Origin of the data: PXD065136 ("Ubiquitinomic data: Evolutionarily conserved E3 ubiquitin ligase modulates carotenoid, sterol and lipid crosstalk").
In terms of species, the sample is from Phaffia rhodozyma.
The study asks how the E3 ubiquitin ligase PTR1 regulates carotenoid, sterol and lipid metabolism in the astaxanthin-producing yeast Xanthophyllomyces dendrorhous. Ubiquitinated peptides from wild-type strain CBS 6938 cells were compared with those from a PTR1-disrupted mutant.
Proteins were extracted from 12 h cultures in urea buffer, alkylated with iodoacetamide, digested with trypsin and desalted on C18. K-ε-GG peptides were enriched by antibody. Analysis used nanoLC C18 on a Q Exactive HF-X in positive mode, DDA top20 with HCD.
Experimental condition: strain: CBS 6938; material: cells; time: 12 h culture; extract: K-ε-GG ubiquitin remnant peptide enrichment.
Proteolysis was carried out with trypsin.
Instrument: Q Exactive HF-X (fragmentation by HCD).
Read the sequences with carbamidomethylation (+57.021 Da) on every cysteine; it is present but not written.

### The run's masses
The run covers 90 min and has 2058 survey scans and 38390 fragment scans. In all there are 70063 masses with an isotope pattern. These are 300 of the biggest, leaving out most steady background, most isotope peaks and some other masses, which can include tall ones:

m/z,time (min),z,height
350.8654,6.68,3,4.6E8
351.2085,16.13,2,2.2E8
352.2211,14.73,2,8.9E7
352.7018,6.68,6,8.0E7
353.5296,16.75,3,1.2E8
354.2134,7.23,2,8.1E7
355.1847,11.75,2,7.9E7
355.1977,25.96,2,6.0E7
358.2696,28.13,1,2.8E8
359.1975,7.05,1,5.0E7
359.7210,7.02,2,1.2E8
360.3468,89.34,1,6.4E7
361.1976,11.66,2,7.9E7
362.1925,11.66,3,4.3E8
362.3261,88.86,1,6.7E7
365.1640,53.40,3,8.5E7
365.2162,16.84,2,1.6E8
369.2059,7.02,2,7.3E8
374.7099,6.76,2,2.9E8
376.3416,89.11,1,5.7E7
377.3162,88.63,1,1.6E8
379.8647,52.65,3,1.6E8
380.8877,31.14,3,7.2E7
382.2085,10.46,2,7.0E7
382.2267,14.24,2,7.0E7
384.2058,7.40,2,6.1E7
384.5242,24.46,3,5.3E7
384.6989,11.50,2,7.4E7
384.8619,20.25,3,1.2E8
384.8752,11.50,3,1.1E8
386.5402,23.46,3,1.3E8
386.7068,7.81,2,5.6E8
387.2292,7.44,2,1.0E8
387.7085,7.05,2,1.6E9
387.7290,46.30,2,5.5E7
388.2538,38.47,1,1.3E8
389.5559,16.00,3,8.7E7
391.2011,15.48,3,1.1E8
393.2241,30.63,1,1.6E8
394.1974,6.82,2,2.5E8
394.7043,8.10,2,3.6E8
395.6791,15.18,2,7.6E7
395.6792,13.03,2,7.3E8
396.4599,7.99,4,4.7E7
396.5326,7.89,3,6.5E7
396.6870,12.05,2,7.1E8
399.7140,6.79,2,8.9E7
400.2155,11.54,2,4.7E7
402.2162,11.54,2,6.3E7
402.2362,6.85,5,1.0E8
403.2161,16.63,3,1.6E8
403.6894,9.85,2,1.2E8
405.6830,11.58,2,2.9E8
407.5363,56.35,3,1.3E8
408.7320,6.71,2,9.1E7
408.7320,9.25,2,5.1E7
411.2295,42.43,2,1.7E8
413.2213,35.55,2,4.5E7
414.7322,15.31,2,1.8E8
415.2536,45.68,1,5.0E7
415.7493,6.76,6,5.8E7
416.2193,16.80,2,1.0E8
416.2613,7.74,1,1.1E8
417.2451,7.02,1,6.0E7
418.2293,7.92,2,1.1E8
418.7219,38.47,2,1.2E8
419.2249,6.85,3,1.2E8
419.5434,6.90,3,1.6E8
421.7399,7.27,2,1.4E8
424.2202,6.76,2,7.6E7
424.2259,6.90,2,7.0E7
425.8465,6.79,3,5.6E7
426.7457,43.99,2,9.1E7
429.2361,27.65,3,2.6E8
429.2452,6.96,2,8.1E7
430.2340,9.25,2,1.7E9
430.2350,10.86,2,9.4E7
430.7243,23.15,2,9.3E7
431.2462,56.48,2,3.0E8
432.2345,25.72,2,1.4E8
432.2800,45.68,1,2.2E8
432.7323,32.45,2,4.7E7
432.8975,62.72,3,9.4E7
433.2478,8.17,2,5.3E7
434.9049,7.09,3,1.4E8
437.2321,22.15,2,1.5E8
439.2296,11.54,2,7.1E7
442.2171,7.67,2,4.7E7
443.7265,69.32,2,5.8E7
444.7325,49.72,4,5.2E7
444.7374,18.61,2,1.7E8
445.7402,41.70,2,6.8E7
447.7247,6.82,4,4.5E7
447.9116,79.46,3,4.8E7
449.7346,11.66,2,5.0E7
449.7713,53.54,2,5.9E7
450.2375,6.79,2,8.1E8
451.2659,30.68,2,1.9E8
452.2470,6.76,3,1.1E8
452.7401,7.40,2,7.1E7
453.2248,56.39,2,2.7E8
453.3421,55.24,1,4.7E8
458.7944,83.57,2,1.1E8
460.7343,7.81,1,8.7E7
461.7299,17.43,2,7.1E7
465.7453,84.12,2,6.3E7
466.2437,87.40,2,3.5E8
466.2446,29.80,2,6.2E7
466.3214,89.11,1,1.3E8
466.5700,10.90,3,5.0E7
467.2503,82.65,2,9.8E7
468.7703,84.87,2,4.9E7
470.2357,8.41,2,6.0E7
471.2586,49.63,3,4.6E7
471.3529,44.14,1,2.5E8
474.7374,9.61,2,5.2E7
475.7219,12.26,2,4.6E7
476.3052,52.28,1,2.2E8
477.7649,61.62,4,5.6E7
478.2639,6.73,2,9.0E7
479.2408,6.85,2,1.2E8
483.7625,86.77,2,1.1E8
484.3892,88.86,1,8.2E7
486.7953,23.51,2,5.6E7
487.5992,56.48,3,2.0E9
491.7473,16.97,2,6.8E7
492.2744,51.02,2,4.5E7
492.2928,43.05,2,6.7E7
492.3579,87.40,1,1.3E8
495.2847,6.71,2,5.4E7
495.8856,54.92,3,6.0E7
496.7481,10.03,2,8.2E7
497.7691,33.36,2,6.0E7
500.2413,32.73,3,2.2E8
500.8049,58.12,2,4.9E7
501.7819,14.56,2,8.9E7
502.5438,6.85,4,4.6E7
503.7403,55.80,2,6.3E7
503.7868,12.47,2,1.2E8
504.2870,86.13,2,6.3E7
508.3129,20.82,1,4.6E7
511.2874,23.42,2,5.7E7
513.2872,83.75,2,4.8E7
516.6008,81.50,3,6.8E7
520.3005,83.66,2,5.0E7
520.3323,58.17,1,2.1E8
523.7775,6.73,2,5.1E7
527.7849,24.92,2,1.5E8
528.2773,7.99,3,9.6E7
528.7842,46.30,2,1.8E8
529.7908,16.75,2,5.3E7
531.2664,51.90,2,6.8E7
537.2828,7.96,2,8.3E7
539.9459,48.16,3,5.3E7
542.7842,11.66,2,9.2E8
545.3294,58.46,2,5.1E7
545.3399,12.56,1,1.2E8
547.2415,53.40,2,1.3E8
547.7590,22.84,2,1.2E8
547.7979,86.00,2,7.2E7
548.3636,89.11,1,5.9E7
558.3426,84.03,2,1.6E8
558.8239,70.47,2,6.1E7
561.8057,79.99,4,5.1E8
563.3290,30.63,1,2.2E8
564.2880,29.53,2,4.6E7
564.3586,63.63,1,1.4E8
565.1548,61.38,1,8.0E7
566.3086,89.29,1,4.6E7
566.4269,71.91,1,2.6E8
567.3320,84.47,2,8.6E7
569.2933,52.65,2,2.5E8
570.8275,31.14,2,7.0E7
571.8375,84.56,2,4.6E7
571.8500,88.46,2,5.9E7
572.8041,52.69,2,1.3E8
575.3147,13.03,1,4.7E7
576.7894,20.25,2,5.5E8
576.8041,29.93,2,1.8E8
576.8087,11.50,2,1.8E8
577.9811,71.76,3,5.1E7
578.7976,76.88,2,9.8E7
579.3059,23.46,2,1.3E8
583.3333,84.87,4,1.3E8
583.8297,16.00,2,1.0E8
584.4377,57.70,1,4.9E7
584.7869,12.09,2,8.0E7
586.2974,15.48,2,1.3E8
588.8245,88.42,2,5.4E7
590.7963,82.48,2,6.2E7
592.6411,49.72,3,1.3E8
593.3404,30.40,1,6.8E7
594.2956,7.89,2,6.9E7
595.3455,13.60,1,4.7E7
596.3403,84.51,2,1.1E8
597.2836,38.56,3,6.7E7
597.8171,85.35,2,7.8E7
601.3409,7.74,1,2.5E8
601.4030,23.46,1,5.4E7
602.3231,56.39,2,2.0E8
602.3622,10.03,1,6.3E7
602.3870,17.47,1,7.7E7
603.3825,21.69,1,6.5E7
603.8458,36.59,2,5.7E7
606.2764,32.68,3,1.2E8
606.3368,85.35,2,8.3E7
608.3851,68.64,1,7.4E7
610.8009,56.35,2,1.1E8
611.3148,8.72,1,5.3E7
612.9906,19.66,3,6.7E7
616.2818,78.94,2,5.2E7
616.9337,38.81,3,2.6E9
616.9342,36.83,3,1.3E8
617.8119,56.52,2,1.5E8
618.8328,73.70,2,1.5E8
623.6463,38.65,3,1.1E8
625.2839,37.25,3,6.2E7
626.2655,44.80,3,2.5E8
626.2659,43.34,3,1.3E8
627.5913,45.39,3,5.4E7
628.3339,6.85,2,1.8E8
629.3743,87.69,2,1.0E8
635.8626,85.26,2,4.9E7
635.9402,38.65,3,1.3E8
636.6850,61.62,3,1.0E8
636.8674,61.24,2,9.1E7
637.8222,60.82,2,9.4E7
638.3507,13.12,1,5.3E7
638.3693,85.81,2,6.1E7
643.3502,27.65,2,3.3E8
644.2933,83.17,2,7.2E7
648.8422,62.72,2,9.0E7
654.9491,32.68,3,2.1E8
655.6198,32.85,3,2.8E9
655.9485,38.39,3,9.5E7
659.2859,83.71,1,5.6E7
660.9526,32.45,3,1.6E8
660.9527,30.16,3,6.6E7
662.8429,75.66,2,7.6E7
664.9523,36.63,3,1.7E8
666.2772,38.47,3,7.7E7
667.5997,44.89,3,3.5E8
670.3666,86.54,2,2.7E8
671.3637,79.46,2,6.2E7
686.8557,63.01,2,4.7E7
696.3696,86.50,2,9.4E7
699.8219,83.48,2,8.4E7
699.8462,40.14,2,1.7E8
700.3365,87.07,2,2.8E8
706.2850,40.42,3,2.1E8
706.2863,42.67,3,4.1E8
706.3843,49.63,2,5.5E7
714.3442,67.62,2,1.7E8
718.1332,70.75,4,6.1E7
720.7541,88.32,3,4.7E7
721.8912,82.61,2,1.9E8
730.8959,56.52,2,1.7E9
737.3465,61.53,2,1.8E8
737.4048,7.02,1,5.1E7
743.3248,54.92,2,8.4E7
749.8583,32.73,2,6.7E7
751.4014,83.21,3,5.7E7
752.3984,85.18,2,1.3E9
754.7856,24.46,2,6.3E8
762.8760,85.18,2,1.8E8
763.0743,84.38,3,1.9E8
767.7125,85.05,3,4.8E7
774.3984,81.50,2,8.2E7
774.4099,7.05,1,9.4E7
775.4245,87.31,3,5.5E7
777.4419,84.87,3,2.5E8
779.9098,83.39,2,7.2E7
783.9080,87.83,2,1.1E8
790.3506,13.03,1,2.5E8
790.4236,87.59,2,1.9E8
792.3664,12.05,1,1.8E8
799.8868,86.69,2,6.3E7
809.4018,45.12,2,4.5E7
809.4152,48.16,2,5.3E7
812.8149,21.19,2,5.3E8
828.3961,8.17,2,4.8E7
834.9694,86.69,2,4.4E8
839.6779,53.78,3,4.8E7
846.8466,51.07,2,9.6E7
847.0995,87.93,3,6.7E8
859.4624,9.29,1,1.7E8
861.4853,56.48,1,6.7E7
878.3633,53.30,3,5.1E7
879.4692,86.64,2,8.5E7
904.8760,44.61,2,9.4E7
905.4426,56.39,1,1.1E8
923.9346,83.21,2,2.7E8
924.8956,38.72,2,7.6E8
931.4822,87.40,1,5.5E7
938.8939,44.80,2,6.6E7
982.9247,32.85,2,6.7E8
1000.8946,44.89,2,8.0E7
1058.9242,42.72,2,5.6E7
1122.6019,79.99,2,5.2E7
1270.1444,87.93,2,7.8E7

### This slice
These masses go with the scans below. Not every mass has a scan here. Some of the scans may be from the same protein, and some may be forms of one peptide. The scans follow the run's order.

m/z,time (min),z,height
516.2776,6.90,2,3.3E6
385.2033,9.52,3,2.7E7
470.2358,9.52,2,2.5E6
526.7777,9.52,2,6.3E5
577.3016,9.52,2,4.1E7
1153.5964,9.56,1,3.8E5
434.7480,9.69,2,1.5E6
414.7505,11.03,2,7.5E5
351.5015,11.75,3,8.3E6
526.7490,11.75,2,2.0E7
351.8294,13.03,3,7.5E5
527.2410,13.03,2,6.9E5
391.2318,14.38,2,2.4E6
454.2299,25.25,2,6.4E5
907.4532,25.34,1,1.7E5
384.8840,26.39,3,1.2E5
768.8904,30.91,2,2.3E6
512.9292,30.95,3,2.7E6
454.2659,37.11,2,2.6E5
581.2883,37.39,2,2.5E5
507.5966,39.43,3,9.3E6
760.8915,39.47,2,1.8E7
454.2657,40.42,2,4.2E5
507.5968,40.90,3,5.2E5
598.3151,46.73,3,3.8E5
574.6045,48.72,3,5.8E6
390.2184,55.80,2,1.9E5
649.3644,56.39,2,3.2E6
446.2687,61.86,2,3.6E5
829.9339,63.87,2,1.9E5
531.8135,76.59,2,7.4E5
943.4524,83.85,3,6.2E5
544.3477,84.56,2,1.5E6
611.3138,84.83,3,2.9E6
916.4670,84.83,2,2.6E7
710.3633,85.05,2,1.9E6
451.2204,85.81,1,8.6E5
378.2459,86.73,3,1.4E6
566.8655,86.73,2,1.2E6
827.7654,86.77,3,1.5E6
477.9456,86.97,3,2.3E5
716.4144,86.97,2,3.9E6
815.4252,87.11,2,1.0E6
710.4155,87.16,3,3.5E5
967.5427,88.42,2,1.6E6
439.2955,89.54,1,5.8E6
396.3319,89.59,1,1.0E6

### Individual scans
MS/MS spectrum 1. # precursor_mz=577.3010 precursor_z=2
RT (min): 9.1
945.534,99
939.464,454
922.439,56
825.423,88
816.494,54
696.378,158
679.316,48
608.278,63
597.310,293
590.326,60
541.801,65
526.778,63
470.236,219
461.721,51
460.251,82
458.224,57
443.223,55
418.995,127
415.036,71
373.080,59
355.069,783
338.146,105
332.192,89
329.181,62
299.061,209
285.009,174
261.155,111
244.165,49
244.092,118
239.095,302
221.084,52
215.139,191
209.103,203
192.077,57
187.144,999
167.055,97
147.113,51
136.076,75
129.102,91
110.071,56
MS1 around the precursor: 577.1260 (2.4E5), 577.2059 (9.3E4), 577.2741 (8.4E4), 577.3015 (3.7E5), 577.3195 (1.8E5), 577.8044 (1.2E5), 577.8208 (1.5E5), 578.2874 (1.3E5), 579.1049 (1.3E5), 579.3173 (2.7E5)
Annotated peaks: 147.113 is y1; 261.155 is y3; 332.192 is y4; 460.251 is y5; 597.310 is y6; 696.378 is y7; 825.423 is y8; 939.464 is y9; 470.236 is y9++; 526.778 is y10++; 215.139 is b2; 329.181 is b3; 458.224 is b4; 129.102 is y1-H2O; 443.223 is y5-NH3; 922.439 is y9-NH3; 461.721 is y9-NH3++; 187.144 is a2; 244.092 is int NE; 110.071 is immonium H
Assignment: TINEVHQAGGK [99%]

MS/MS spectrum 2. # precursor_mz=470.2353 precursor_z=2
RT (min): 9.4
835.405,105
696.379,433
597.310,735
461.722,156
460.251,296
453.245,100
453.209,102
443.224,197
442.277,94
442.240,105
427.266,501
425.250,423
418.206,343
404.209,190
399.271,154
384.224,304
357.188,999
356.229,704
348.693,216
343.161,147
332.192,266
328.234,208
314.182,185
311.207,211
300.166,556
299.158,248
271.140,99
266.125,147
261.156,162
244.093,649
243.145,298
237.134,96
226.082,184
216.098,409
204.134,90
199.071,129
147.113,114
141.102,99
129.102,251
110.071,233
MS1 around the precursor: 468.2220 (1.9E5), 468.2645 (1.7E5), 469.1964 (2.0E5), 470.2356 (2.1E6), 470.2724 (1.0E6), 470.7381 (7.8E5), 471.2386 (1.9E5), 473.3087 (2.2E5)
Compared with scan 1, the neutral mass is about 214.13 Da lighter. The two peak together, so the shorter may have broken off the longer in the ion source. Shared peaks include scan 1's y1, y3, y4, y5, y6 and y7. Moved by the same mass: scan 1's b4 to 244.093 (b2 here).
Annotated peaks: 147.113 is y1; 204.134 is y2; 261.156 is y3; 332.192 is y4; 460.251 is y5; 597.310 is y6; 299.158 is y6++; 696.379 is y7; 348.693 is y7++; 244.093 is b2; 343.161 is b3; 129.102 is y1-H2O; 243.145 is y3-H2O; 314.182 is y4-H2O; 443.224 is y5-NH3; 404.209 is y8-H2O++; 226.082 is b2-H2O; 216.098 is a2; 461.722 is parent-NH3++; 237.134 is int VH; 266.125 is int HQ; 110.071 is immonium H
Assignment: NEVHQAGGK [99%]

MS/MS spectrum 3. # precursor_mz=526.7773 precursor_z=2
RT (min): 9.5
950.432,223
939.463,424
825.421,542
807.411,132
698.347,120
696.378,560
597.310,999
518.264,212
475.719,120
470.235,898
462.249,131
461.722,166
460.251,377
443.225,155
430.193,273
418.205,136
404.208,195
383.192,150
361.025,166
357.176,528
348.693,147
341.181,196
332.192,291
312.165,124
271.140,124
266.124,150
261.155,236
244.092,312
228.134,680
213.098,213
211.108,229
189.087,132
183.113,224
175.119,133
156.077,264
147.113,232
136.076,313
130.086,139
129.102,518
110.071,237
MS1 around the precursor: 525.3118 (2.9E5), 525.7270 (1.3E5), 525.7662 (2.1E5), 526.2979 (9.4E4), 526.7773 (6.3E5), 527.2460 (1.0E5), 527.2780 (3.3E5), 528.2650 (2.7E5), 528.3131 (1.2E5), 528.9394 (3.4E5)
Compared with scan 1, the neutral mass is about 101.05 Da lighter. The two peak together, so the shorter may have broken off the longer in the ion source. The peaks in common include that scan's y3, y4, y5, y6, y7, y8, y9 and y9++. Shifted by that mass: that scan's b3 to 228.134 (b2 here), b4 to 357.176 (b3 here).
Annotated peaks: 147.113 is y1; 261.155 is y3; 332.192 is y4; 460.251 is y5; 597.310 is y6; 696.378 is y7; 348.693 is y7++; 825.421 is y8; 939.463 is y9; 470.235 is y9++; 228.134 is b2; 357.176 is b3; 129.102 is y1-H2O; 130.086 is y1-NH3; 443.225 is y5-NH3; 807.411 is y8-H2O; 404.208 is y8-H2O++; 461.722 is y9-NH3++; 211.108 is b2-NH3; 518.264 is parent-NH3++; 244.092 is int NE; 266.124 is int HQ; 110.071 is immonium H
Assignment: INEVHQAGGK [99%]

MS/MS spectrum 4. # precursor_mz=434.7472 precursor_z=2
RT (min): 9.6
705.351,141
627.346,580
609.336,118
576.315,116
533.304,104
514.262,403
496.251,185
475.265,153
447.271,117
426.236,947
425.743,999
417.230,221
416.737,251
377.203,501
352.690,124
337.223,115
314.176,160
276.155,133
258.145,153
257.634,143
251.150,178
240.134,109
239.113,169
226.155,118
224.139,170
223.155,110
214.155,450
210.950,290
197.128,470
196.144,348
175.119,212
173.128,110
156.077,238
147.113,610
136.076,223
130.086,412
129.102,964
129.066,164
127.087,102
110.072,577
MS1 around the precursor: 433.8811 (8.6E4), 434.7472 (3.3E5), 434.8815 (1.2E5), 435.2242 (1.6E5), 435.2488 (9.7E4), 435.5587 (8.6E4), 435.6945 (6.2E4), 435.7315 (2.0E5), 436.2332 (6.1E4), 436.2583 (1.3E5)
Annotated peaks: 147.113 is y1; 276.155 is y2; 377.203 is y3; 514.262 is y4; 257.634 is y4++; 627.346 is y5; 314.176 is y5++; 129.102 is y1-H2O; 130.086 is y1-NH3; 258.145 is y2-H2O; 496.251 is y4-H2O; 609.336 is y5-H2O; 224.139 is b2-H2O; 337.223 is b3-H2O; 475.265 is b4-NH3; 576.315 is b5-NH3; 705.351 is b6-NH3; 352.690 is b6-H2O++; 214.155 is a2; 425.743 is parent-H2O++; 426.236 is parent-NH3++; 223.155 is int LH-CO; 239.113 is int HT; 251.150 is int LH; 110.072 is immonium H
Assignment: QILHTEK [99%]

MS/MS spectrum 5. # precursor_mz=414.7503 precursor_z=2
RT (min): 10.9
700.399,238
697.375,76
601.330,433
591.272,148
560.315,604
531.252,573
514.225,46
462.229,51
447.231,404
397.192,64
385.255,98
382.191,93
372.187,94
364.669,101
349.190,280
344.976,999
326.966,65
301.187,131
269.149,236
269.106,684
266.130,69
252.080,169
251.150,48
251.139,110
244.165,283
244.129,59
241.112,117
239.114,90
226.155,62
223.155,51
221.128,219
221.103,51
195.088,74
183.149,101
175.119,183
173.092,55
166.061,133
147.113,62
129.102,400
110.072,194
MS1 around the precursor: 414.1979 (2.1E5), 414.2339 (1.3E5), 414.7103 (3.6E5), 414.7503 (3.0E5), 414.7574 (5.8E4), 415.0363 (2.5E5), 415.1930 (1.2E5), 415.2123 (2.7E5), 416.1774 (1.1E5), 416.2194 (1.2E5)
Annotated peaks: 175.119 is y1; 385.255 is y3; 601.330 is y5; 700.399 is y6
Assignment: KVSEPLR [90%]

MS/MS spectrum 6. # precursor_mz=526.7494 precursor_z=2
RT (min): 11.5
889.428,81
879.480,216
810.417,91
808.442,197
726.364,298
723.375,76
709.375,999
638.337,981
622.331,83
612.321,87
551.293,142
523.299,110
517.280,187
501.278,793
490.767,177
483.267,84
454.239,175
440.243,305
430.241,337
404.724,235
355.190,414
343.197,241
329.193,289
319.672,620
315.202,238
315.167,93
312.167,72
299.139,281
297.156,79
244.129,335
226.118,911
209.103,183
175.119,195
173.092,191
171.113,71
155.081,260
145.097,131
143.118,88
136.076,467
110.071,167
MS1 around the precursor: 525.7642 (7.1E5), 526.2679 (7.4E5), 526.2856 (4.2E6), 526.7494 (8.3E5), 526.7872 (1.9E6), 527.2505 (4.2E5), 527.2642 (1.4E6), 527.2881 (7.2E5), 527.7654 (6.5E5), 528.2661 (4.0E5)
Annotated peaks: 175.119 is y1; 612.321 is y5; 726.364 is y6; 889.428 is y7; 299.139 is a2; 110.071 is immonium H; 136.076 is immonium Y
Assignment: YYNNSVHR [85%]

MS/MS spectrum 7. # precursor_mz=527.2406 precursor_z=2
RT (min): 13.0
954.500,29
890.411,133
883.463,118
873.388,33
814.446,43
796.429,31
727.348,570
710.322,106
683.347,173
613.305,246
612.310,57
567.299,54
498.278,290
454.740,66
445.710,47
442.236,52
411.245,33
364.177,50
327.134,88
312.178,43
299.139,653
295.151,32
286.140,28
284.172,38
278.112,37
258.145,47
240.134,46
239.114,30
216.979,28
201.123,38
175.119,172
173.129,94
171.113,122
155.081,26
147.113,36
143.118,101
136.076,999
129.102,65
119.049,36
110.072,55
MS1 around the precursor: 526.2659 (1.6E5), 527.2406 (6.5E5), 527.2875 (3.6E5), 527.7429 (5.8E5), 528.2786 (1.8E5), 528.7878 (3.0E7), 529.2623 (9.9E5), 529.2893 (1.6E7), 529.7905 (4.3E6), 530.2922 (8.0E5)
Compared with scan 6, this peptide measures about 0.98 Da heavier. The peaks in common include scan 6's y1. Shifted by that mass: scan 6's y5 to 613.305, y6 to 727.348, y7 to 890.411.
Annotated peaks: 175.119 is y1; 312.178 is y2; 411.245 is y3; 498.278 is y4; 613.305 is y5; 727.348 is y6; 364.177 is y6++; 890.411 is y7; 445.710 is y7++; 327.134 is b2; 295.151 is y2-NH3; 710.322 is y6-NH3; 873.388 is y7-NH3; 299.139 is a2; 278.112 is int YN; 110.072 is immonium H; 136.076 is immonium Y
Assignment: YYNN(deam)SVHR [98%]

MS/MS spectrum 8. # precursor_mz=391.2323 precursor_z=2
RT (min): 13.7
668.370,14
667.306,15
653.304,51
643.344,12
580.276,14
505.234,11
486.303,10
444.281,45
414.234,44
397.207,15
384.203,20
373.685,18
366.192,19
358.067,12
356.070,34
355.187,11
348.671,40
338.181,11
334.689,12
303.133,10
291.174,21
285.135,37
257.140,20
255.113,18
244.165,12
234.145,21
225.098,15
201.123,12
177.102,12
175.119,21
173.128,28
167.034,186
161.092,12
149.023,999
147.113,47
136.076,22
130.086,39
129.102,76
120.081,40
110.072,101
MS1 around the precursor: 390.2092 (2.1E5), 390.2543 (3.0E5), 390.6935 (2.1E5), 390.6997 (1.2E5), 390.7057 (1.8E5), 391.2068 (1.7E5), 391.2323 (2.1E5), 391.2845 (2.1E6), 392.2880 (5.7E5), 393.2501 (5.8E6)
Annotated peaks: 147.113 is y1; 444.281 is y4; 291.174 is y5++; 668.370 is y6; 334.689 is y6++; 201.123 is b2; 338.181 is b3; 129.102 is y1-H2O; 130.086 is y1-NH3; 173.128 is a2; 110.072 is immonium H
Assignment: LSHPSIK [95%]

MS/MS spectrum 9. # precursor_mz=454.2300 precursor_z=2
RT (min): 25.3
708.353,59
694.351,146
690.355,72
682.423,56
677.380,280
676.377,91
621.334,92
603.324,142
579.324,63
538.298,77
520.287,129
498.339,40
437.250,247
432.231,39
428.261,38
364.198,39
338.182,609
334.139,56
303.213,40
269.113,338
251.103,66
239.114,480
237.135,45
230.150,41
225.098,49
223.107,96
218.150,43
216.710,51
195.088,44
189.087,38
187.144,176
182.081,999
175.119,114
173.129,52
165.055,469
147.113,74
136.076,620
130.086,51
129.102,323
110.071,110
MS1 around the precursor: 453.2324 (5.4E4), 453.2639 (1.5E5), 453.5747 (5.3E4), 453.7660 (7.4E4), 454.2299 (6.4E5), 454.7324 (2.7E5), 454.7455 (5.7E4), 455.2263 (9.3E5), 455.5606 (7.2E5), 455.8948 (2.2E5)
Annotated peaks: 182.081 is y1; 269.113 is y2; 239.114 is b2; 338.182 is b3; 437.250 is b4; 538.298 is b5; 251.103 is y2-H2O; 520.287 is b5-H2O; 621.334 is b6-H2O; 189.087 is int TS; 237.135 is int HV; 110.071 is immonium H; 136.076 is immonium Y
Assignment: THVVTTSY [99%]

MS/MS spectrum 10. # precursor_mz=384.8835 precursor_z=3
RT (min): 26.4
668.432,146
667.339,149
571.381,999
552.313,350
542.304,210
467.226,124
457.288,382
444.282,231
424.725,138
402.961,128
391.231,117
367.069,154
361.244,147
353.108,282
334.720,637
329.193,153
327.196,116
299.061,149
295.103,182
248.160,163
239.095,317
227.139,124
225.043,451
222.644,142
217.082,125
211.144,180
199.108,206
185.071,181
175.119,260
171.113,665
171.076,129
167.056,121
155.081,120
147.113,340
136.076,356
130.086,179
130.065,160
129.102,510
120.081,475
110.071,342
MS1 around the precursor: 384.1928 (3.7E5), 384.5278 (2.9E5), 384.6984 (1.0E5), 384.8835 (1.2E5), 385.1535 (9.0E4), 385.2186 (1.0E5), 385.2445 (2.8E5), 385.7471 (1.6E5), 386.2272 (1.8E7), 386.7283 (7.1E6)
Annotated peaks: 147.113 is y1; 444.282 is y4; 222.644 is y4++; 391.231 is y7++; 129.102 is y1-H2O; 130.086 is y1-NH3; 110.071 is immonium H
Assignment: (ac)-SK(gg)LSHPSIK [90%]

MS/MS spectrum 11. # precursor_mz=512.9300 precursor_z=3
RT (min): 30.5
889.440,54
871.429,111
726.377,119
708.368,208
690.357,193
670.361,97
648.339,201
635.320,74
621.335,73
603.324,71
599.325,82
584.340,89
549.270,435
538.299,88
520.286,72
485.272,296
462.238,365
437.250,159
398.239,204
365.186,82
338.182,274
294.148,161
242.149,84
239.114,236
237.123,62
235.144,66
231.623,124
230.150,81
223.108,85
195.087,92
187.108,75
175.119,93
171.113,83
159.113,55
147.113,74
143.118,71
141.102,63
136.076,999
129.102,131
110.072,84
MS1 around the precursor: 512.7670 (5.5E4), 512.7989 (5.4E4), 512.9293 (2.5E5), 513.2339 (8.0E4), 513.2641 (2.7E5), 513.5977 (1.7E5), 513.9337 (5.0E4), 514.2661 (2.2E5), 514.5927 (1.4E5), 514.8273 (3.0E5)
Compared with scan 9, the neutral mass is about 629.32 Da heavier. Recurring here: scan 9's b2, b3, b4 and b5.
Annotated peaks: 147.113 is y1; 294.148 is y2; 365.186 is y3; 462.238 is y4; 231.623 is y4++; 549.270 is y5; 648.339 is y6; 239.114 is b2; 338.182 is b3; 437.250 is b4; 538.299 is b5; 726.377 is b7; 889.440 is b8; 129.102 is y1-H2O; 230.150 is y2-CH4SO; 398.239 is y4-CH4SO; 223.108 is y4-NH3++; 485.272 is y5-CH4SO; 584.340 is y6-CH4SO; 520.286 is b5-H2O; 621.335 is b6-H2O; 708.368 is b7-H2O; 871.429 is b8-H2O; 159.113 is int VS-CO; 187.108 is int VS; 110.072 is immonium H; 136.076 is immonium Y
Assignment: THVVTTSYVSPAM(ox)K [99%]

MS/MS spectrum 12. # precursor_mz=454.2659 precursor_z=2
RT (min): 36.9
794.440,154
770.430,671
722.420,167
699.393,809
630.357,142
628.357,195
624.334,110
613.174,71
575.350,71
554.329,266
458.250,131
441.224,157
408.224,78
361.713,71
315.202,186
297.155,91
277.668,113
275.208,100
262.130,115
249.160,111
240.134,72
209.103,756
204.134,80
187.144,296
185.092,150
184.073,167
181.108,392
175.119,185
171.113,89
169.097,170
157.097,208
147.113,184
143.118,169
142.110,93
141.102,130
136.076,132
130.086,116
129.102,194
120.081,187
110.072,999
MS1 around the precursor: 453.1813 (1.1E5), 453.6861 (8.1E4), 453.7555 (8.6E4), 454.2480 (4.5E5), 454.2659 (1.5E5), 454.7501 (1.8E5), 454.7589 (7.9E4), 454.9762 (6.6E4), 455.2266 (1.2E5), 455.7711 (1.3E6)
Annotated peaks: 147.113 is y1; 275.208 is y2; 624.334 is y5; 794.440 is y7; 171.113 is b2; 129.102 is y1-H2O; 130.086 is y1-NH3; 143.118 is a2; 120.081 is immonium F
Assignment: LGLFSDKK [90%]

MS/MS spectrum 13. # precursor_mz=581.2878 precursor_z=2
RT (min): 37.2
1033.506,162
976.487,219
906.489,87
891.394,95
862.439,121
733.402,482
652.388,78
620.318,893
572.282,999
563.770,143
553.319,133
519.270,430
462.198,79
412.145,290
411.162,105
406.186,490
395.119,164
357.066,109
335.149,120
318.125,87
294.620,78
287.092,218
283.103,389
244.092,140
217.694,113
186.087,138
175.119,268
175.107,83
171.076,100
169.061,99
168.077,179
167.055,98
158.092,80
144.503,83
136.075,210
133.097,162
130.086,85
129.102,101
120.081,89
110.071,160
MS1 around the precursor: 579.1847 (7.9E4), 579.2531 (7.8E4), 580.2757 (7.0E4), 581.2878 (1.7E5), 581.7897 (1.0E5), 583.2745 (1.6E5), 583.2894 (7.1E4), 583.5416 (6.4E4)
Annotated peaks: 175.119 is y1; 335.149 is y2; 406.186 is y3; 519.270 is y4; 620.318 is y5; 733.402 is y6; 862.439 is y7; 976.487 is y8; 1033.506 is y9; 186.087 is b2; 318.125 is y2-NH3; 168.077 is b2-H2O; 169.061 is b2-NH3; 283.103 is b3-NH3; 411.162 is b4-H2O; 412.145 is b4-NH3; 158.092 is a2; 572.282 is parent-H2O++; 244.092 is int NE
Assignment: QGNELTIACR [99%]

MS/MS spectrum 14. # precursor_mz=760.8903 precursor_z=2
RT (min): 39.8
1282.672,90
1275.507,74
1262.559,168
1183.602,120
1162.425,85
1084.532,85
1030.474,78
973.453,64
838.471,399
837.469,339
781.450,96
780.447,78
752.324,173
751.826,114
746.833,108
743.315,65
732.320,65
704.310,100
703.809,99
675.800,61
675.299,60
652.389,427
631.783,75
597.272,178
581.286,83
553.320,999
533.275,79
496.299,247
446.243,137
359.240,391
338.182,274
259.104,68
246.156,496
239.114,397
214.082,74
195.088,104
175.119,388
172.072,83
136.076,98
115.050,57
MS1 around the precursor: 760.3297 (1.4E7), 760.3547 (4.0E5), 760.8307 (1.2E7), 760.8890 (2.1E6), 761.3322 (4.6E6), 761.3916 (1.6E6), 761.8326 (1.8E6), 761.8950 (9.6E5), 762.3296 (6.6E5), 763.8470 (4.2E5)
Relative to scan 11, this peptide measures about 16.00 Da lighter. Shared peaks include scan 11's b2 and b3. Moved by the same mass: that scan's y4 to 446.243, y5 to 533.275.
Annotated peaks: 446.243 is y4; 533.275 is y5; 1084.532 is y10; 1183.602 is y11; 1282.672 is y12; 239.114 is b2; 338.182 is b3; 136.076 is immonium Y
Assignment: THVVTTSYVSPAMK [90%]

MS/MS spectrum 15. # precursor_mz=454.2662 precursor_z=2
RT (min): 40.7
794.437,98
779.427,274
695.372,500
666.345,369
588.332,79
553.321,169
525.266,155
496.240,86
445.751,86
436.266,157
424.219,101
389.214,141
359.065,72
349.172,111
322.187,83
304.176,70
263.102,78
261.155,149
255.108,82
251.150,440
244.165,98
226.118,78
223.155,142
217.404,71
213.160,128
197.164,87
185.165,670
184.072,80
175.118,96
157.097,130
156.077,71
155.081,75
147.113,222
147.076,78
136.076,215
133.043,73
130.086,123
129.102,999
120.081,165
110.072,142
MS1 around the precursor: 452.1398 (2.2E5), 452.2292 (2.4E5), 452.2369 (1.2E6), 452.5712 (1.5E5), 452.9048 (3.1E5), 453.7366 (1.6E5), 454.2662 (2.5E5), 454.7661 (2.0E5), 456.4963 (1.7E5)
Annotated peaks: 147.113 is y1; 349.172 is y3; 496.240 is y4; 666.345 is y6; 779.427 is y7; 129.102 is y1-H2O; 130.086 is y1-NH3; 445.751 is parent-NH3++; 120.081 is immonium F
Assignment: KLGLFSDK [95%]
Apparently also in the isolation window: LVGITYNK [z=2] - 213.160 is b2; 261.155 is y2; 424.219 is y3; 525.266 is y4; 695.372 is y6; 794.437 is y7

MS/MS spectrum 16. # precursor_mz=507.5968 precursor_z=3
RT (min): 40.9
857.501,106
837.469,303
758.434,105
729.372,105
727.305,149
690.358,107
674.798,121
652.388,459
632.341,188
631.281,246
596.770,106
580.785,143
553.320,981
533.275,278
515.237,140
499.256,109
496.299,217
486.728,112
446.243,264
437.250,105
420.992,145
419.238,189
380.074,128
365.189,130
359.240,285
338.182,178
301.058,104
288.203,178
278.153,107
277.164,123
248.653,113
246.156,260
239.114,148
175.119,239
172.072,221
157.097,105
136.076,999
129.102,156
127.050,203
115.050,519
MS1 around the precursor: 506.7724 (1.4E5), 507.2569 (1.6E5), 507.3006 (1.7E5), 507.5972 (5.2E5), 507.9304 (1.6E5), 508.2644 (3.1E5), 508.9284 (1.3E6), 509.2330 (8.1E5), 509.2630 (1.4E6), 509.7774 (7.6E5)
The same neutral mass as scan 14, in a different charge state. Recurring here: that scan's b2, b3, y4 and y5.
Annotated peaks: 278.153 is y2; 446.243 is y4; 533.275 is y5; 632.341 is y6; 239.114 is b2; 338.182 is b3; 437.250 is b4; 129.102 is y1-H2O; 419.238 is b4-H2O; 136.076 is immonium Y
Assignment: THVVTTSYVSPAMK [99%]

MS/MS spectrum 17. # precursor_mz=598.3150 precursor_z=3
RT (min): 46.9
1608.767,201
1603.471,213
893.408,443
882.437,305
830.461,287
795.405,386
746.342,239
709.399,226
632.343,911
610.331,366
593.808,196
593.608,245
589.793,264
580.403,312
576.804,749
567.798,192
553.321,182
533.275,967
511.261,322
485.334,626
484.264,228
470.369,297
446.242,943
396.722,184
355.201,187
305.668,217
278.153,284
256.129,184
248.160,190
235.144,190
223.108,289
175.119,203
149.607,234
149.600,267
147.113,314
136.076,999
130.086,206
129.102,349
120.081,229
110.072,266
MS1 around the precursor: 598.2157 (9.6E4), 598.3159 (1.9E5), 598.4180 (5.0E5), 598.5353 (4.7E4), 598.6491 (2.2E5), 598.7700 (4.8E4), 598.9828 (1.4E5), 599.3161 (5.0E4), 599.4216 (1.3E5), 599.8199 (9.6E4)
Against scan 16, this peptide measures about 272.15 Da heavier. The peaks in common include scan 16's y2, y4, y5 and y6. Shifted by that mass: that scan's b2 to 511.261 (b4 here), b3 to 610.331 (b5 here), b4 to 709.399 (b6 here).
Annotated peaks: 147.113 is y1; 278.153 is y2; 446.242 is y4; 533.275 is y5; 632.343 is y6; 795.405 is y7; 882.437 is y8; 511.261 is b4; 610.331 is b5; 305.668 is b5++; 709.399 is b6; 355.201 is b6++; 129.102 is y1-H2O; 130.086 is y1-NH3; 256.129 is b2-NH3; 396.722 is b7-H2O++; 110.072 is immonium H; 136.076 is immonium Y
Assignment: (carb)-TKTHVVTTSYVSPAMK [80%]

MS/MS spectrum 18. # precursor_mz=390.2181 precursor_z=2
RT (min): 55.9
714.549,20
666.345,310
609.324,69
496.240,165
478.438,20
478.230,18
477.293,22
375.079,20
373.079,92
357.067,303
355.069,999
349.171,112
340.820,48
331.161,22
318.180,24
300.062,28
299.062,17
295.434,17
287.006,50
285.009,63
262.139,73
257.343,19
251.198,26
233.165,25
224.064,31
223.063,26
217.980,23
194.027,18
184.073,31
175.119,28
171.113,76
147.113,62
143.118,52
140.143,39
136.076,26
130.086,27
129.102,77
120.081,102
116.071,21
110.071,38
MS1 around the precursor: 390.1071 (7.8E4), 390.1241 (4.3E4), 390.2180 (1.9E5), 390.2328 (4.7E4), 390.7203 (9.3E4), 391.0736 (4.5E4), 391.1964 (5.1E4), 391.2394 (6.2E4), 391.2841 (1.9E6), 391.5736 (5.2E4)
Relative to scan 12, this peptide measures about 128.10 Da lighter. Recurring here: that scan's b2 and y1. Shifted by that mass: that scan's y5 to 496.240 (y4 here), y7 to 666.345 (y6 here).
Annotated peaks: 147.113 is y1; 262.139 is y2; 349.171 is y3; 496.240 is y4; 609.324 is y5; 666.345 is y6; 171.113 is b2; 129.102 is y1-H2O; 130.086 is y1-NH3; 331.161 is y3-H2O; 478.230 is y4-H2O; 143.118 is a2; 318.180 is int GLF; 120.081 is immonium F
Assignment: LGLFSDK [99%]

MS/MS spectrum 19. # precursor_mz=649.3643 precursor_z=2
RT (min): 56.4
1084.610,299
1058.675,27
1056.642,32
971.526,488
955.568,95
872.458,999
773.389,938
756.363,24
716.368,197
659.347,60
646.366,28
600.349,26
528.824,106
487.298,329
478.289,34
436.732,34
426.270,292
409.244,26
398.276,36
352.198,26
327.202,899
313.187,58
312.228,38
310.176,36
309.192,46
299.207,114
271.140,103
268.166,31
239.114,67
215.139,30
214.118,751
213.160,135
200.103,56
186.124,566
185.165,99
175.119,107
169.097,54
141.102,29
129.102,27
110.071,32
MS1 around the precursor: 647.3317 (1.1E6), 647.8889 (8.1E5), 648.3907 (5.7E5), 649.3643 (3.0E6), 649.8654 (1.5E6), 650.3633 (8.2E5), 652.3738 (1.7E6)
Annotated peaks: 175.119 is y1; 487.298 is y5; 659.347 is y7; 716.368 is y8; 773.389 is y9; 872.458 is y10; 436.732 is y10++; 971.526 is y11; 1084.610 is y12; 214.118 is b2; 327.202 is b3; 426.270 is b4; 756.363 is y9-NH3; 309.192 is b3-H2O; 310.176 is b3-NH3; 409.244 is b4-NH3; 186.124 is a2; 299.207 is a3; 398.276 is a4; 185.165 is int VL-CO; 213.160 is int VL; 271.140 is int VGGG; 312.228 is int VLV; 313.187 is int VVGG
Assignment: NVLVVGGGDGGVVR [99%]

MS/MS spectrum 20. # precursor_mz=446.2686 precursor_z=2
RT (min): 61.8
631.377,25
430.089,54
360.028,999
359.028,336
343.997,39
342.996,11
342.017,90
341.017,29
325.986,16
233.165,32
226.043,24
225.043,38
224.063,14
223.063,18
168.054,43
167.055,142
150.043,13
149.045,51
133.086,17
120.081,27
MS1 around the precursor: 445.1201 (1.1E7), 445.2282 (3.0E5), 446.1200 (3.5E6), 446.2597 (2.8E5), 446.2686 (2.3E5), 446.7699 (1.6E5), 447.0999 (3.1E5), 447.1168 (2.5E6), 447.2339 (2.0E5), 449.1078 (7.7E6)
Annotated peaks: 631.377 is b6; 233.165 is a2; 120.081 is immonium F
Assignment: FISIIGNK [60%]

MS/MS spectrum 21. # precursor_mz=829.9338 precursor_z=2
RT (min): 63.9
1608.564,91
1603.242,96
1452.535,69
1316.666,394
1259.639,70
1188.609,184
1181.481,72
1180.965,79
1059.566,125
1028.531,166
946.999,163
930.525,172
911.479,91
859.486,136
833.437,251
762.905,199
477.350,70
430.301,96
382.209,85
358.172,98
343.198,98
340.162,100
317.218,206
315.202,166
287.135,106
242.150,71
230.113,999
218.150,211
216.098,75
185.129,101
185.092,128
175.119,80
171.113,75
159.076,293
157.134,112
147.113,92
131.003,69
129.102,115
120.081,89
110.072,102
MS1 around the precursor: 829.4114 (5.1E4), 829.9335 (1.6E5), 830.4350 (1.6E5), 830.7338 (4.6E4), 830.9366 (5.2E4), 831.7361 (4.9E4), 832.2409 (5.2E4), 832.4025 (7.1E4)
Annotated peaks: 147.113 is y1; 218.150 is y2; 317.218 is y3; 430.301 is y4; 859.486 is y8; 930.525 is y9; 1059.566 is y10; 1188.609 is y11; 1259.639 is y12; 1316.666 is y13; 159.076 is b2; 230.113 is b3; 343.198 is b4; 129.102 is y1-H2O; 382.209 is b5-H2O; 315.202 is a4; 157.134 is int AI-CO; 171.113 is int IG; 185.129 is int AI; 242.150 is int AIG
Assignment: SAAIGAEEATEQAIVAK [99%]

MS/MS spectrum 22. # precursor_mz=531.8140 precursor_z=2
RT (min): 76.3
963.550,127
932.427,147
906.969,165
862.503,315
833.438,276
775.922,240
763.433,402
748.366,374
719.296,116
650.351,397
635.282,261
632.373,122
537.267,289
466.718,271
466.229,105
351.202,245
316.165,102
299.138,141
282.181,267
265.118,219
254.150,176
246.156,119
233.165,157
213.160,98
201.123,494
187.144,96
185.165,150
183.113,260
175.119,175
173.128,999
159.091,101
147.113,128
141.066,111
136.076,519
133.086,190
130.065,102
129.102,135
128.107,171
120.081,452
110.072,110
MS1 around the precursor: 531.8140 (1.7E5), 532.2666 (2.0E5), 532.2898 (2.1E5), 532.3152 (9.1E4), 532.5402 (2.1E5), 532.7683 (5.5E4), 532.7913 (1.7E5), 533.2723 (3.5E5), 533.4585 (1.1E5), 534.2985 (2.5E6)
Annotated peaks: 147.113 is y1; 351.202 is y3; 466.229 is y4; 537.267 is y5; 650.351 is y6; 763.433 is y7; 862.503 is y8; 963.550 is y9; 201.123 is b2; 129.102 is y1-H2O; 183.113 is b2-H2O; 282.181 is b3-H2O; 173.128 is a2; 185.165 is int VL-CO; 213.160 is int VL; 120.081 is immonium F
Assignment: VTVLIADGFK [99%]

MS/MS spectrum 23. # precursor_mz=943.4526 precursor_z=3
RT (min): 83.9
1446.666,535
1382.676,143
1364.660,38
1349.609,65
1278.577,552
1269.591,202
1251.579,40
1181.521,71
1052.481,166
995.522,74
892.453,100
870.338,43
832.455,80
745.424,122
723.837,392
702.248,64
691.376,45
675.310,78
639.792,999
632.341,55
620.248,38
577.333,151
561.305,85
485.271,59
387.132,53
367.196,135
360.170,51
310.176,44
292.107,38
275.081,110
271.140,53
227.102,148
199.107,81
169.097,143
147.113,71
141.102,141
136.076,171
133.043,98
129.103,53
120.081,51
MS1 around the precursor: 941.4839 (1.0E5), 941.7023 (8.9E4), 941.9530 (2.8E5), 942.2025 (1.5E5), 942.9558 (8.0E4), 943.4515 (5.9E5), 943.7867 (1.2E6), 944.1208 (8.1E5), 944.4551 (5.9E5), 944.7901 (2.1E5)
Annotated peaks: 147.113 is y1; 310.176 is y2; 367.196 is y3; 577.333 is y5; 691.376 is y6; 892.453 is y8; 1052.481 is y9; 1181.521 is y10; 1278.577 is y11; 639.792 is y11++; 1349.609 is y12; 675.310 is y12++; 1446.666 is y13; 723.837 is y13++; 485.271 is b3; 632.341 is b4; 745.424 is b5; 832.455 is b6; 995.522 is b7; 1269.591 is b10; 1382.676 is b11; 129.103 is y1-H2O; 1251.579 is b10-H2O; 1364.660 is b11-H2O; 141.102 is int PA-CO; 169.097 is int PA; 199.107 is int PE-CO; 227.102 is int PE; 275.081 is int CGG; 387.132 is int PEC; 702.248 is int PECSNN; 120.081 is immonium F; 133.043 is immonium C(cam); 136.076 is immonium Y
Assignment: IK(gg)EFLSYCGGLPAPECSNNPLGYK [99%]

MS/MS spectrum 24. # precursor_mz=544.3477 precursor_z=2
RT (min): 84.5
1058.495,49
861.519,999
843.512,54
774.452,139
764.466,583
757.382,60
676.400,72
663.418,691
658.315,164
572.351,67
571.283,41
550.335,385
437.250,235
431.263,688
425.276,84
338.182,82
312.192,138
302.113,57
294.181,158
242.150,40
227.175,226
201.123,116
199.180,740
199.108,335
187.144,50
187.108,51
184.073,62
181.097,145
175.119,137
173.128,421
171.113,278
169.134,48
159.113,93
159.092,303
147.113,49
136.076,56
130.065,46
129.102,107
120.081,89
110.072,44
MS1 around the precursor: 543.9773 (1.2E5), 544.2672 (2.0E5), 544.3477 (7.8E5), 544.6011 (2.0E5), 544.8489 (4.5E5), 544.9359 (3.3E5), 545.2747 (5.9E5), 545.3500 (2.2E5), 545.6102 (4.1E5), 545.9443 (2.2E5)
Annotated peaks: 175.119 is y1; 338.182 is y2; 437.250 is y3; 550.335 is y4; 663.418 is y5; 764.466 is y6; 861.519 is y7; 431.263 is y7++; 227.175 is b2; 425.276 is b4; 843.512 is y7-H2O; 199.180 is a2; 171.113 is int PT-CO; 181.097 is int PT-H2O; 199.108 is int PT; 294.181 is int LPT-H2O; 312.192 is int LPT; 136.076 is immonium Y
Assignment: LLPTLIVYR [99%]

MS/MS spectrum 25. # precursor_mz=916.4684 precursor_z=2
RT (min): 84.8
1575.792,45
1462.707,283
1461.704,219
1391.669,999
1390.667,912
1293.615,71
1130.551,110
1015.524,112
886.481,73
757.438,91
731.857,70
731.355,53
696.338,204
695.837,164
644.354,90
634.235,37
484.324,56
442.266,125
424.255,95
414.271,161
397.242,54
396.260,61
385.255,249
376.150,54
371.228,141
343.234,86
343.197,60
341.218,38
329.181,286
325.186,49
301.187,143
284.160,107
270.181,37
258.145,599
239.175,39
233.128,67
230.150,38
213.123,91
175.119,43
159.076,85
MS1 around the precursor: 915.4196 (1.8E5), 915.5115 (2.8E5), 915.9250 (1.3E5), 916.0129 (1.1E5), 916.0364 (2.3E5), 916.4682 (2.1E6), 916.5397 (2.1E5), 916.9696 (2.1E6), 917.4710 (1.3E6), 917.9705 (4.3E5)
Annotated peaks: 175.119 is y1; 385.255 is y3; 484.324 is y4; 644.354 is y5; 757.438 is y6; 886.481 is y7; 1015.524 is y8; 1130.551 is y9; 1293.615 is y10; 1390.667 is y11; 695.837 is y11++; 1461.704 is y12; 731.355 is y12++; 159.076 is b2; 258.145 is b3; 371.228 is b4; 442.266 is b5; 424.255 is b5-H2O; 230.150 is a3; 343.234 is a4; 414.271 is a5; 270.181 is int GVI; 341.218 is int GVIA; 376.150 is int PYD; 634.235 is int PYDEE; 696.338 is y11++ isotope; 731.857 is y12++ isotope; 1391.669 is y11 isotope; 1462.707 is y12 isotope
Assignment: TGVIAPYDEELCVPLR [99%]

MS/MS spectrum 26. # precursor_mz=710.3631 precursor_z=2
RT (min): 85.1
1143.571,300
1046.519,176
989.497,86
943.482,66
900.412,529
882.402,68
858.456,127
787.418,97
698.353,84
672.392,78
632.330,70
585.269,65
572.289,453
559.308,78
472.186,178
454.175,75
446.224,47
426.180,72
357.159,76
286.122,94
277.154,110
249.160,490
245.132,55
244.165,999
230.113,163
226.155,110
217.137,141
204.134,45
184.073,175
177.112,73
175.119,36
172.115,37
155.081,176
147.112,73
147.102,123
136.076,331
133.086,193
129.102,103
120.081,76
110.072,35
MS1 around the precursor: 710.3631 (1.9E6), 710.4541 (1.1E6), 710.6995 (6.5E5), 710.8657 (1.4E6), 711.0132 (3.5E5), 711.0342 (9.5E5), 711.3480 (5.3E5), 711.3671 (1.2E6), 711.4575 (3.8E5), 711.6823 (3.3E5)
Annotated peaks: 147.112 is y1; 244.165 is y2; 446.224 is y4; 559.308 is y5; 672.392 is y6; 787.418 is y7; 858.456 is y8; 989.497 is y9; 1046.519 is y10; 1143.571 is y11; 572.289 is y11++; 277.154 is b2; 129.102 is y1-H2O; 226.155 is y2-H2O; 249.160 is a2; 155.081 is int PG; 286.122 is int PGM; 357.159 is int PGMA; 472.186 is int PGMAD; 585.269 is int PGMADI; 136.076 is immonium Y
Assignment: YLPGMADILSDPK [99%]

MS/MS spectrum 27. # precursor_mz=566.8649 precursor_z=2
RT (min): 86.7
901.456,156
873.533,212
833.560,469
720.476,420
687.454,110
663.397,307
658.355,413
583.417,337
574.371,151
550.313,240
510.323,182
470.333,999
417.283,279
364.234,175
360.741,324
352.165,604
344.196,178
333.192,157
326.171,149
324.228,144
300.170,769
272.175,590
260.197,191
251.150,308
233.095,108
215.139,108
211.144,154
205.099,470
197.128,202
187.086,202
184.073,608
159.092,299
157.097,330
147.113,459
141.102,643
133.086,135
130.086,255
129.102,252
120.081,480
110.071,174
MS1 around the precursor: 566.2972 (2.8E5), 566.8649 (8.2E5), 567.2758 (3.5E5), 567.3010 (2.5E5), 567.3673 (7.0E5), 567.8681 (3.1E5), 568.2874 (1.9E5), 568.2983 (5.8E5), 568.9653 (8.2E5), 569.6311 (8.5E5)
Annotated peaks: 147.113 is y1; 260.197 is y2; 470.333 is y4; 583.417 is y5; 720.476 is y6; 360.741 is y6++; 833.560 is y7; 417.283 is y7++; 510.323 is y8++; 300.170 is b2; 550.313 is b4; 663.397 is b5; 873.533 is b7; 129.102 is y1-H2O; 130.086 is y1-NH3; 272.175 is a2; 211.144 is int LP; 251.150 is int LH; 324.228 is int LPL; 364.234 is int LHL; 110.071 is immonium H; 159.092 is immonium W
Assignment: LWLHLPLIK [99%]

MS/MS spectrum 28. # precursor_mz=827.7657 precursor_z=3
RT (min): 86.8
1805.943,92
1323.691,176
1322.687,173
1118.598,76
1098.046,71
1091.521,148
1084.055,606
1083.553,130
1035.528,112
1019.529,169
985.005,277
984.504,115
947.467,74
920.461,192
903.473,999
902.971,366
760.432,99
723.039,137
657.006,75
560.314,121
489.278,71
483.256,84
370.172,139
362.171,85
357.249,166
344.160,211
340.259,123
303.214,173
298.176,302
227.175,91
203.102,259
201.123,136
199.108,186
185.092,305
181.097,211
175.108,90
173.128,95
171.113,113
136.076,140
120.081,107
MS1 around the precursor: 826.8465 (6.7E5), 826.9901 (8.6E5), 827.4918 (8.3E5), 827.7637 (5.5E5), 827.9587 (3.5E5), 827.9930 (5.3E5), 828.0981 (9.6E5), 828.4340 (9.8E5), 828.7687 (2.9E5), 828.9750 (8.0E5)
Annotated peaks: 303.214 is y2; 489.278 is y4; 560.314 is y5; 760.432 is y7; 920.461 is y8; 1019.529 is y9; 1118.598 is y10; 1322.687 is y12; 902.971 is y17++; 984.504 is y18++; 1083.553 is y20++; 203.102 is b2; 185.092 is b2-H2O; 298.176 is b3-H2O; 175.108 is a2; 344.160 is int PTY-H2O; 362.171 is int PTY; 370.172 is int PSGQ; 483.256 is int PSGQI; 120.081 is immonium F; 136.076 is immonium Y; 1323.691 is y12 isotope
Assignment: TTIPTYPSGQIGFVVCSLAADRK [99%]

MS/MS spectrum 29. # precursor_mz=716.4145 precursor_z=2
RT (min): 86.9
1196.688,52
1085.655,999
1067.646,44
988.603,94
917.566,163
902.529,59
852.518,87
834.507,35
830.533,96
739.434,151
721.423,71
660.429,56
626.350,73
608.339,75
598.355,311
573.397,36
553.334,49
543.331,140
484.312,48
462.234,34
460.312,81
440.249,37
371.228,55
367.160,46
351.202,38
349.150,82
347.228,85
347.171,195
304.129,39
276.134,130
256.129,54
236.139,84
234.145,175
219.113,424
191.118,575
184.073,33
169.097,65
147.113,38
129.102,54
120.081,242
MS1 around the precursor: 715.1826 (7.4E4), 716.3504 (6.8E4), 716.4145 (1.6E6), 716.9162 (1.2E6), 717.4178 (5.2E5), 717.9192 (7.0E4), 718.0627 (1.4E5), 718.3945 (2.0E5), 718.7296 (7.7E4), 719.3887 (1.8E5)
Annotated peaks: 147.113 is y1; 234.145 is y2; 347.228 is y3; 460.312 is y4; 573.397 is y5; 660.429 is y6; 830.533 is y8; 917.566 is y9; 988.603 is y10; 1085.655 is y11; 543.331 is y11++; 219.113 is b2; 347.171 is b3; 129.102 is y1-H2O; 1067.646 is y11-H2O; 1196.688 is y12-NH3; 598.355 is y12-H2O++; 191.118 is a2; 169.097 is int PA; 256.129 is int PAS; 276.134 is int FQ; 371.228 is int LGSL; 120.081 is immonium F
Assignment: AFQPASLGSLLISK [99%]

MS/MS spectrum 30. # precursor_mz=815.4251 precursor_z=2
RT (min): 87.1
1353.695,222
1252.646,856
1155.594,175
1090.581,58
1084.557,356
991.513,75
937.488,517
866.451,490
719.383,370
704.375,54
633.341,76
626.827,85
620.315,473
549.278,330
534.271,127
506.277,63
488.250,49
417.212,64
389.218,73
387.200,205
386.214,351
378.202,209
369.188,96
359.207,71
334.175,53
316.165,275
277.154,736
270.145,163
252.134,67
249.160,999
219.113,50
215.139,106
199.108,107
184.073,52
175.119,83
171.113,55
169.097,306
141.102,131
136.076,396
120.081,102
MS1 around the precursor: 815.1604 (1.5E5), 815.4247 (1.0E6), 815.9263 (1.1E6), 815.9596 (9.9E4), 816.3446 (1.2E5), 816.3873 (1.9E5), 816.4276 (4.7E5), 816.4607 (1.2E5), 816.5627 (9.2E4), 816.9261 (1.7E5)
Annotated peaks: 175.119 is y1; 386.214 is y3; 549.278 is y4; 620.315 is y5; 719.383 is y6; 866.451 is y7; 937.488 is y8; 1084.557 is y9; 1155.594 is y10; 1252.646 is y11; 626.827 is y11++; 1353.695 is y12; 277.154 is b2; 378.202 is b3; 369.188 is y3-NH3; 534.271 is y9-NH3++; 249.160 is a2; 141.102 is int PA-CO; 169.097 is int PA; 171.113 is int VA; 199.108 is int TP; 215.139 is int IT; 219.113 is int AF; 252.134 is int TPA-H2O; 270.145 is int TPA; 316.165 is int PAF; 334.175 is int VAY; 387.200 is int PAFA; 389.218 is int AFVA; 417.212 is int TPAF; 633.341 is int PAFAFV; 120.081 is immonium F; 136.076 is immonium Y
Assignment: YITPAFAFVAYPNR [99%]

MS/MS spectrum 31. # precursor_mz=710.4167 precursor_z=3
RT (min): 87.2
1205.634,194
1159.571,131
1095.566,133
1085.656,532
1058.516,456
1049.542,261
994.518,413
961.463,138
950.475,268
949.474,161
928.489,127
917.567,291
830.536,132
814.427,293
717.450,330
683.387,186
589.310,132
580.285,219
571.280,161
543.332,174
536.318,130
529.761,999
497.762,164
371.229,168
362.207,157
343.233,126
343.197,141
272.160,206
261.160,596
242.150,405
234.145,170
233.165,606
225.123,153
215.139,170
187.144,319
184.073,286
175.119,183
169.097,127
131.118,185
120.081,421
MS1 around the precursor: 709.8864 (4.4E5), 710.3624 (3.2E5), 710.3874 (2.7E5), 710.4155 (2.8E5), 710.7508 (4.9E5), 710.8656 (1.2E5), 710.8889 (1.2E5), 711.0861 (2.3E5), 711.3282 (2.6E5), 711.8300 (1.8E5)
Against scan 29, the neutral mass is about 697.41 Da heavier. Shared peaks include scan 29's y2, y8, y9, y11 and y11++.
Annotated peaks: 234.145 is y2; 717.450 is y7; 830.536 is y8; 917.567 is y9; 1085.656 is y11; 543.332 is y11++; 242.150 is b2; 343.197 is b3; 225.123 is b2-NH3; 272.160 is int ASL; 371.229 is int LGSL; 589.310 is int K(gg)AFQ; 120.081 is immonium F
Assignment: LQTLK(gg)AFQPASLGSLLISK [90%]

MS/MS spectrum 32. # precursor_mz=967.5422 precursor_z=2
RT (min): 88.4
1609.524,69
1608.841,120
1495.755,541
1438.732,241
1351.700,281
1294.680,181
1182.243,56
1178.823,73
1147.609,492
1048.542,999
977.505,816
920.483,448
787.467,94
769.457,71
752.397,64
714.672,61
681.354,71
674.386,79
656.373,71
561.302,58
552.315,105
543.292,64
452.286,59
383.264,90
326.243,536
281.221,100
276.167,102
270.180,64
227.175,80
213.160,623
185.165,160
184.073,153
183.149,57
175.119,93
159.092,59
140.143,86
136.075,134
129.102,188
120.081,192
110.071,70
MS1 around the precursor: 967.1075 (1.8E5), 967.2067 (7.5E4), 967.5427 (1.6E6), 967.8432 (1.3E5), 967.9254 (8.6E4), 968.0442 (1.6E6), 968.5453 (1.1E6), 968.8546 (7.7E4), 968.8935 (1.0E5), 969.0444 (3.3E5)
Annotated peaks: 175.119 is y1; 276.167 is y2; 552.315 is y4; 681.354 is y5; 752.397 is y6; 920.483 is y8; 977.505 is y9; 1048.542 is y10; 1147.609 is y11; 1294.680 is y12; 1351.700 is y13; 1438.732 is y14; 1495.755 is y15; 1608.841 is y16; 213.160 is b2; 326.243 is b3; 787.467 is b8; 769.457 is b8-H2O; 185.165 is a2; 227.175 is int LL; 120.081 is immonium F; 136.075 is immonium Y
Assignment: VLLLGSGFVAGPAAEYITR [99%]

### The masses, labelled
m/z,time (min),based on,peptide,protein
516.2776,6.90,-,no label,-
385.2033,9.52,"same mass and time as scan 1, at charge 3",TINEVHQAGGK,Saccharopine dehydrogenase (A0A0F7SZ29)
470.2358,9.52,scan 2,NEVHQAGGK,Saccharopine dehydrogenase (A0A0F7SZ29)
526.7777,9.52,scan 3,INEVHQAGGK,Saccharopine dehydrogenase (A0A0F7SZ29)
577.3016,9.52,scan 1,TINEVHQAGGK,Saccharopine dehydrogenase (A0A0F7SZ29)
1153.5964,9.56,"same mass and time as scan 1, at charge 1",TINEVHQAGGK,Saccharopine dehydrogenase (A0A0F7SZ29)
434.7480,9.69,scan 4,QILHTEK,Saccharopine dehydrogenase (A0A0F7SZ29)
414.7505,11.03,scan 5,KVSEPLR,Saccharopine dehydrogenase (A0A0F7SZ29)
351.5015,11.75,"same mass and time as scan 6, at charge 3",YYNNSVHR,Saccharopine dehydrogenase (A0A0F7SZ29)
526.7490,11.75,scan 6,YYNNSVHR,Saccharopine dehydrogenase (A0A0F7SZ29)
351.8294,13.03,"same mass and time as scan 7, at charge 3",YYNN(deam)SVHR,Saccharopine dehydrogenase (A0A0F7SZ29)
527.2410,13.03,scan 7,YYNN(deam)SVHR,Saccharopine dehydrogenase (A0A0F7SZ29)
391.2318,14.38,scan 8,LSHPSIK,Saccharopine dehydrogenase (A0A0F7SZ29)
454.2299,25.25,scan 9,THVVTTSY,Saccharopine dehydrogenase (A0A0F7SZ29)
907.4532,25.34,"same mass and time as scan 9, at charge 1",THVVTTSY,Saccharopine dehydrogenase (A0A0F7SZ29)
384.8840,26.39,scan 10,(ac)-SK(gg)LSHPSIK,Saccharopine dehydrogenase (A0A0F7SZ29)
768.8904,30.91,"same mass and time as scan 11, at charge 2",THVVTTSYVSPAM(ox)K,Saccharopine dehydrogenase (A0A0F7SZ29)
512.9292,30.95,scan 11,THVVTTSYVSPAM(ox)K,Saccharopine dehydrogenase (A0A0F7SZ29)
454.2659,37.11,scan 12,LGLFSDKK,Saccharopine dehydrogenase (A0A0F7SZ29)
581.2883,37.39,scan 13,QGNELTIACR,Saccharopine dehydrogenase (A0A0F7SZ29)
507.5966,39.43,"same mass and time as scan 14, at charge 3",THVVTTSYVSPAMK,Saccharopine dehydrogenase (A0A0F7SZ29)
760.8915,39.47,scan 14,THVVTTSYVSPAMK,Saccharopine dehydrogenase (A0A0F7SZ29)
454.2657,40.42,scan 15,KLGLFSDK,Saccharopine dehydrogenase (A0A0F7SZ29)
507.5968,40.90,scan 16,THVVTTSYVSPAMK,Saccharopine dehydrogenase (A0A0F7SZ29)
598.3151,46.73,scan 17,(carb)-TKTHVVTTSYVSPAMK (uncertain),"Saccharopine dehydrogenase (A0A0F7SZ29), if the peptide is right"
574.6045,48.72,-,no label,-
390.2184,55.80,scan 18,LGLFSDK,Saccharopine dehydrogenase (A0A0F7SZ29)
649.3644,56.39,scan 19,NVLVVGGGDGGVVR,Saccharopine dehydrogenase (A0A0F7SZ29)
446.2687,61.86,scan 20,FISIIGNK (uncertain),"Conserved phosducin-like protein (A0A0F7SP41), if the peptide is right"
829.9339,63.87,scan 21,SAAIGAEEATEQAIVAK,Saccharopine dehydrogenase (A0A0F7SZ29)
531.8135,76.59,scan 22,VTVLIADGFK,Saccharopine dehydrogenase (A0A0F7SZ29)
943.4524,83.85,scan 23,IK(gg)EFLSYCGGLPAPECSNNPLGYK,Saccharopine dehydrogenase (A0A0F7SZ29)
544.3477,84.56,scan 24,LLPTLIVYR,Conserved phosducin-like protein (A0A0F7SP41)
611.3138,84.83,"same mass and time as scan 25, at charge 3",TGVIAPYDEELCVPLR,Saccharopine dehydrogenase (A0A0F7SZ29)
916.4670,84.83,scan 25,TGVIAPYDEELCVPLR,Saccharopine dehydrogenase (A0A0F7SZ29)
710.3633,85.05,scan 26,YLPGMADILSDPK,Saccharopine dehydrogenase (A0A0F7SZ29)
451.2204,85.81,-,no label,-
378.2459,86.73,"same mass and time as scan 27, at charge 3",LWLHLPLIK,Saccharopine dehydrogenase (A0A0F7SZ29)
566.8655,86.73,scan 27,LWLHLPLIK,Saccharopine dehydrogenase (A0A0F7SZ29)
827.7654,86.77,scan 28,TTIPTYPSGQIGFVVCSLAADRK,Saccharopine dehydrogenase (A0A0F7SZ29)
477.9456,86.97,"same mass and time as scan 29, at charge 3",AFQPASLGSLLISK,Saccharopine dehydrogenase (A0A0F7SZ29)
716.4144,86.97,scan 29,AFQPASLGSLLISK,Saccharopine dehydrogenase (A0A0F7SZ29)
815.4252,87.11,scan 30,YITPAFAFVAYPNR,Saccharopine dehydrogenase (A0A0F7SZ29)
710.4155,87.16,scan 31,LQTLK(gg)AFQPASLGSLLISK,Saccharopine dehydrogenase (A0A0F7SZ29)
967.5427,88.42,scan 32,VLLLGSGFVAGPAAEYITR,Saccharopine dehydrogenase (A0A0F7SZ29)
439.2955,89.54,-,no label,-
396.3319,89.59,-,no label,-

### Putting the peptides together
- Scans 1, 2, 3, 4, 5, 6, 7, 8, 9, 10, 11, 12, 13, 14, 15, 16, 18, 19, 21, 22, 23, 25, 26, 27, 28, 29, 30, 31 and 32: 26 peptides of Saccharopine dehydrogenase (A0A0F7SZ29, Phaffia rhodozyma). These scans cover residues 2-10, 32-38, 89-102, 129-151, 203-211, 229-257, 264-271, 316-344, 403-416, 447-481, 521-534, 596-631, 634-642 and 728-743 of its 758 residues. Scan 17 may belong here too.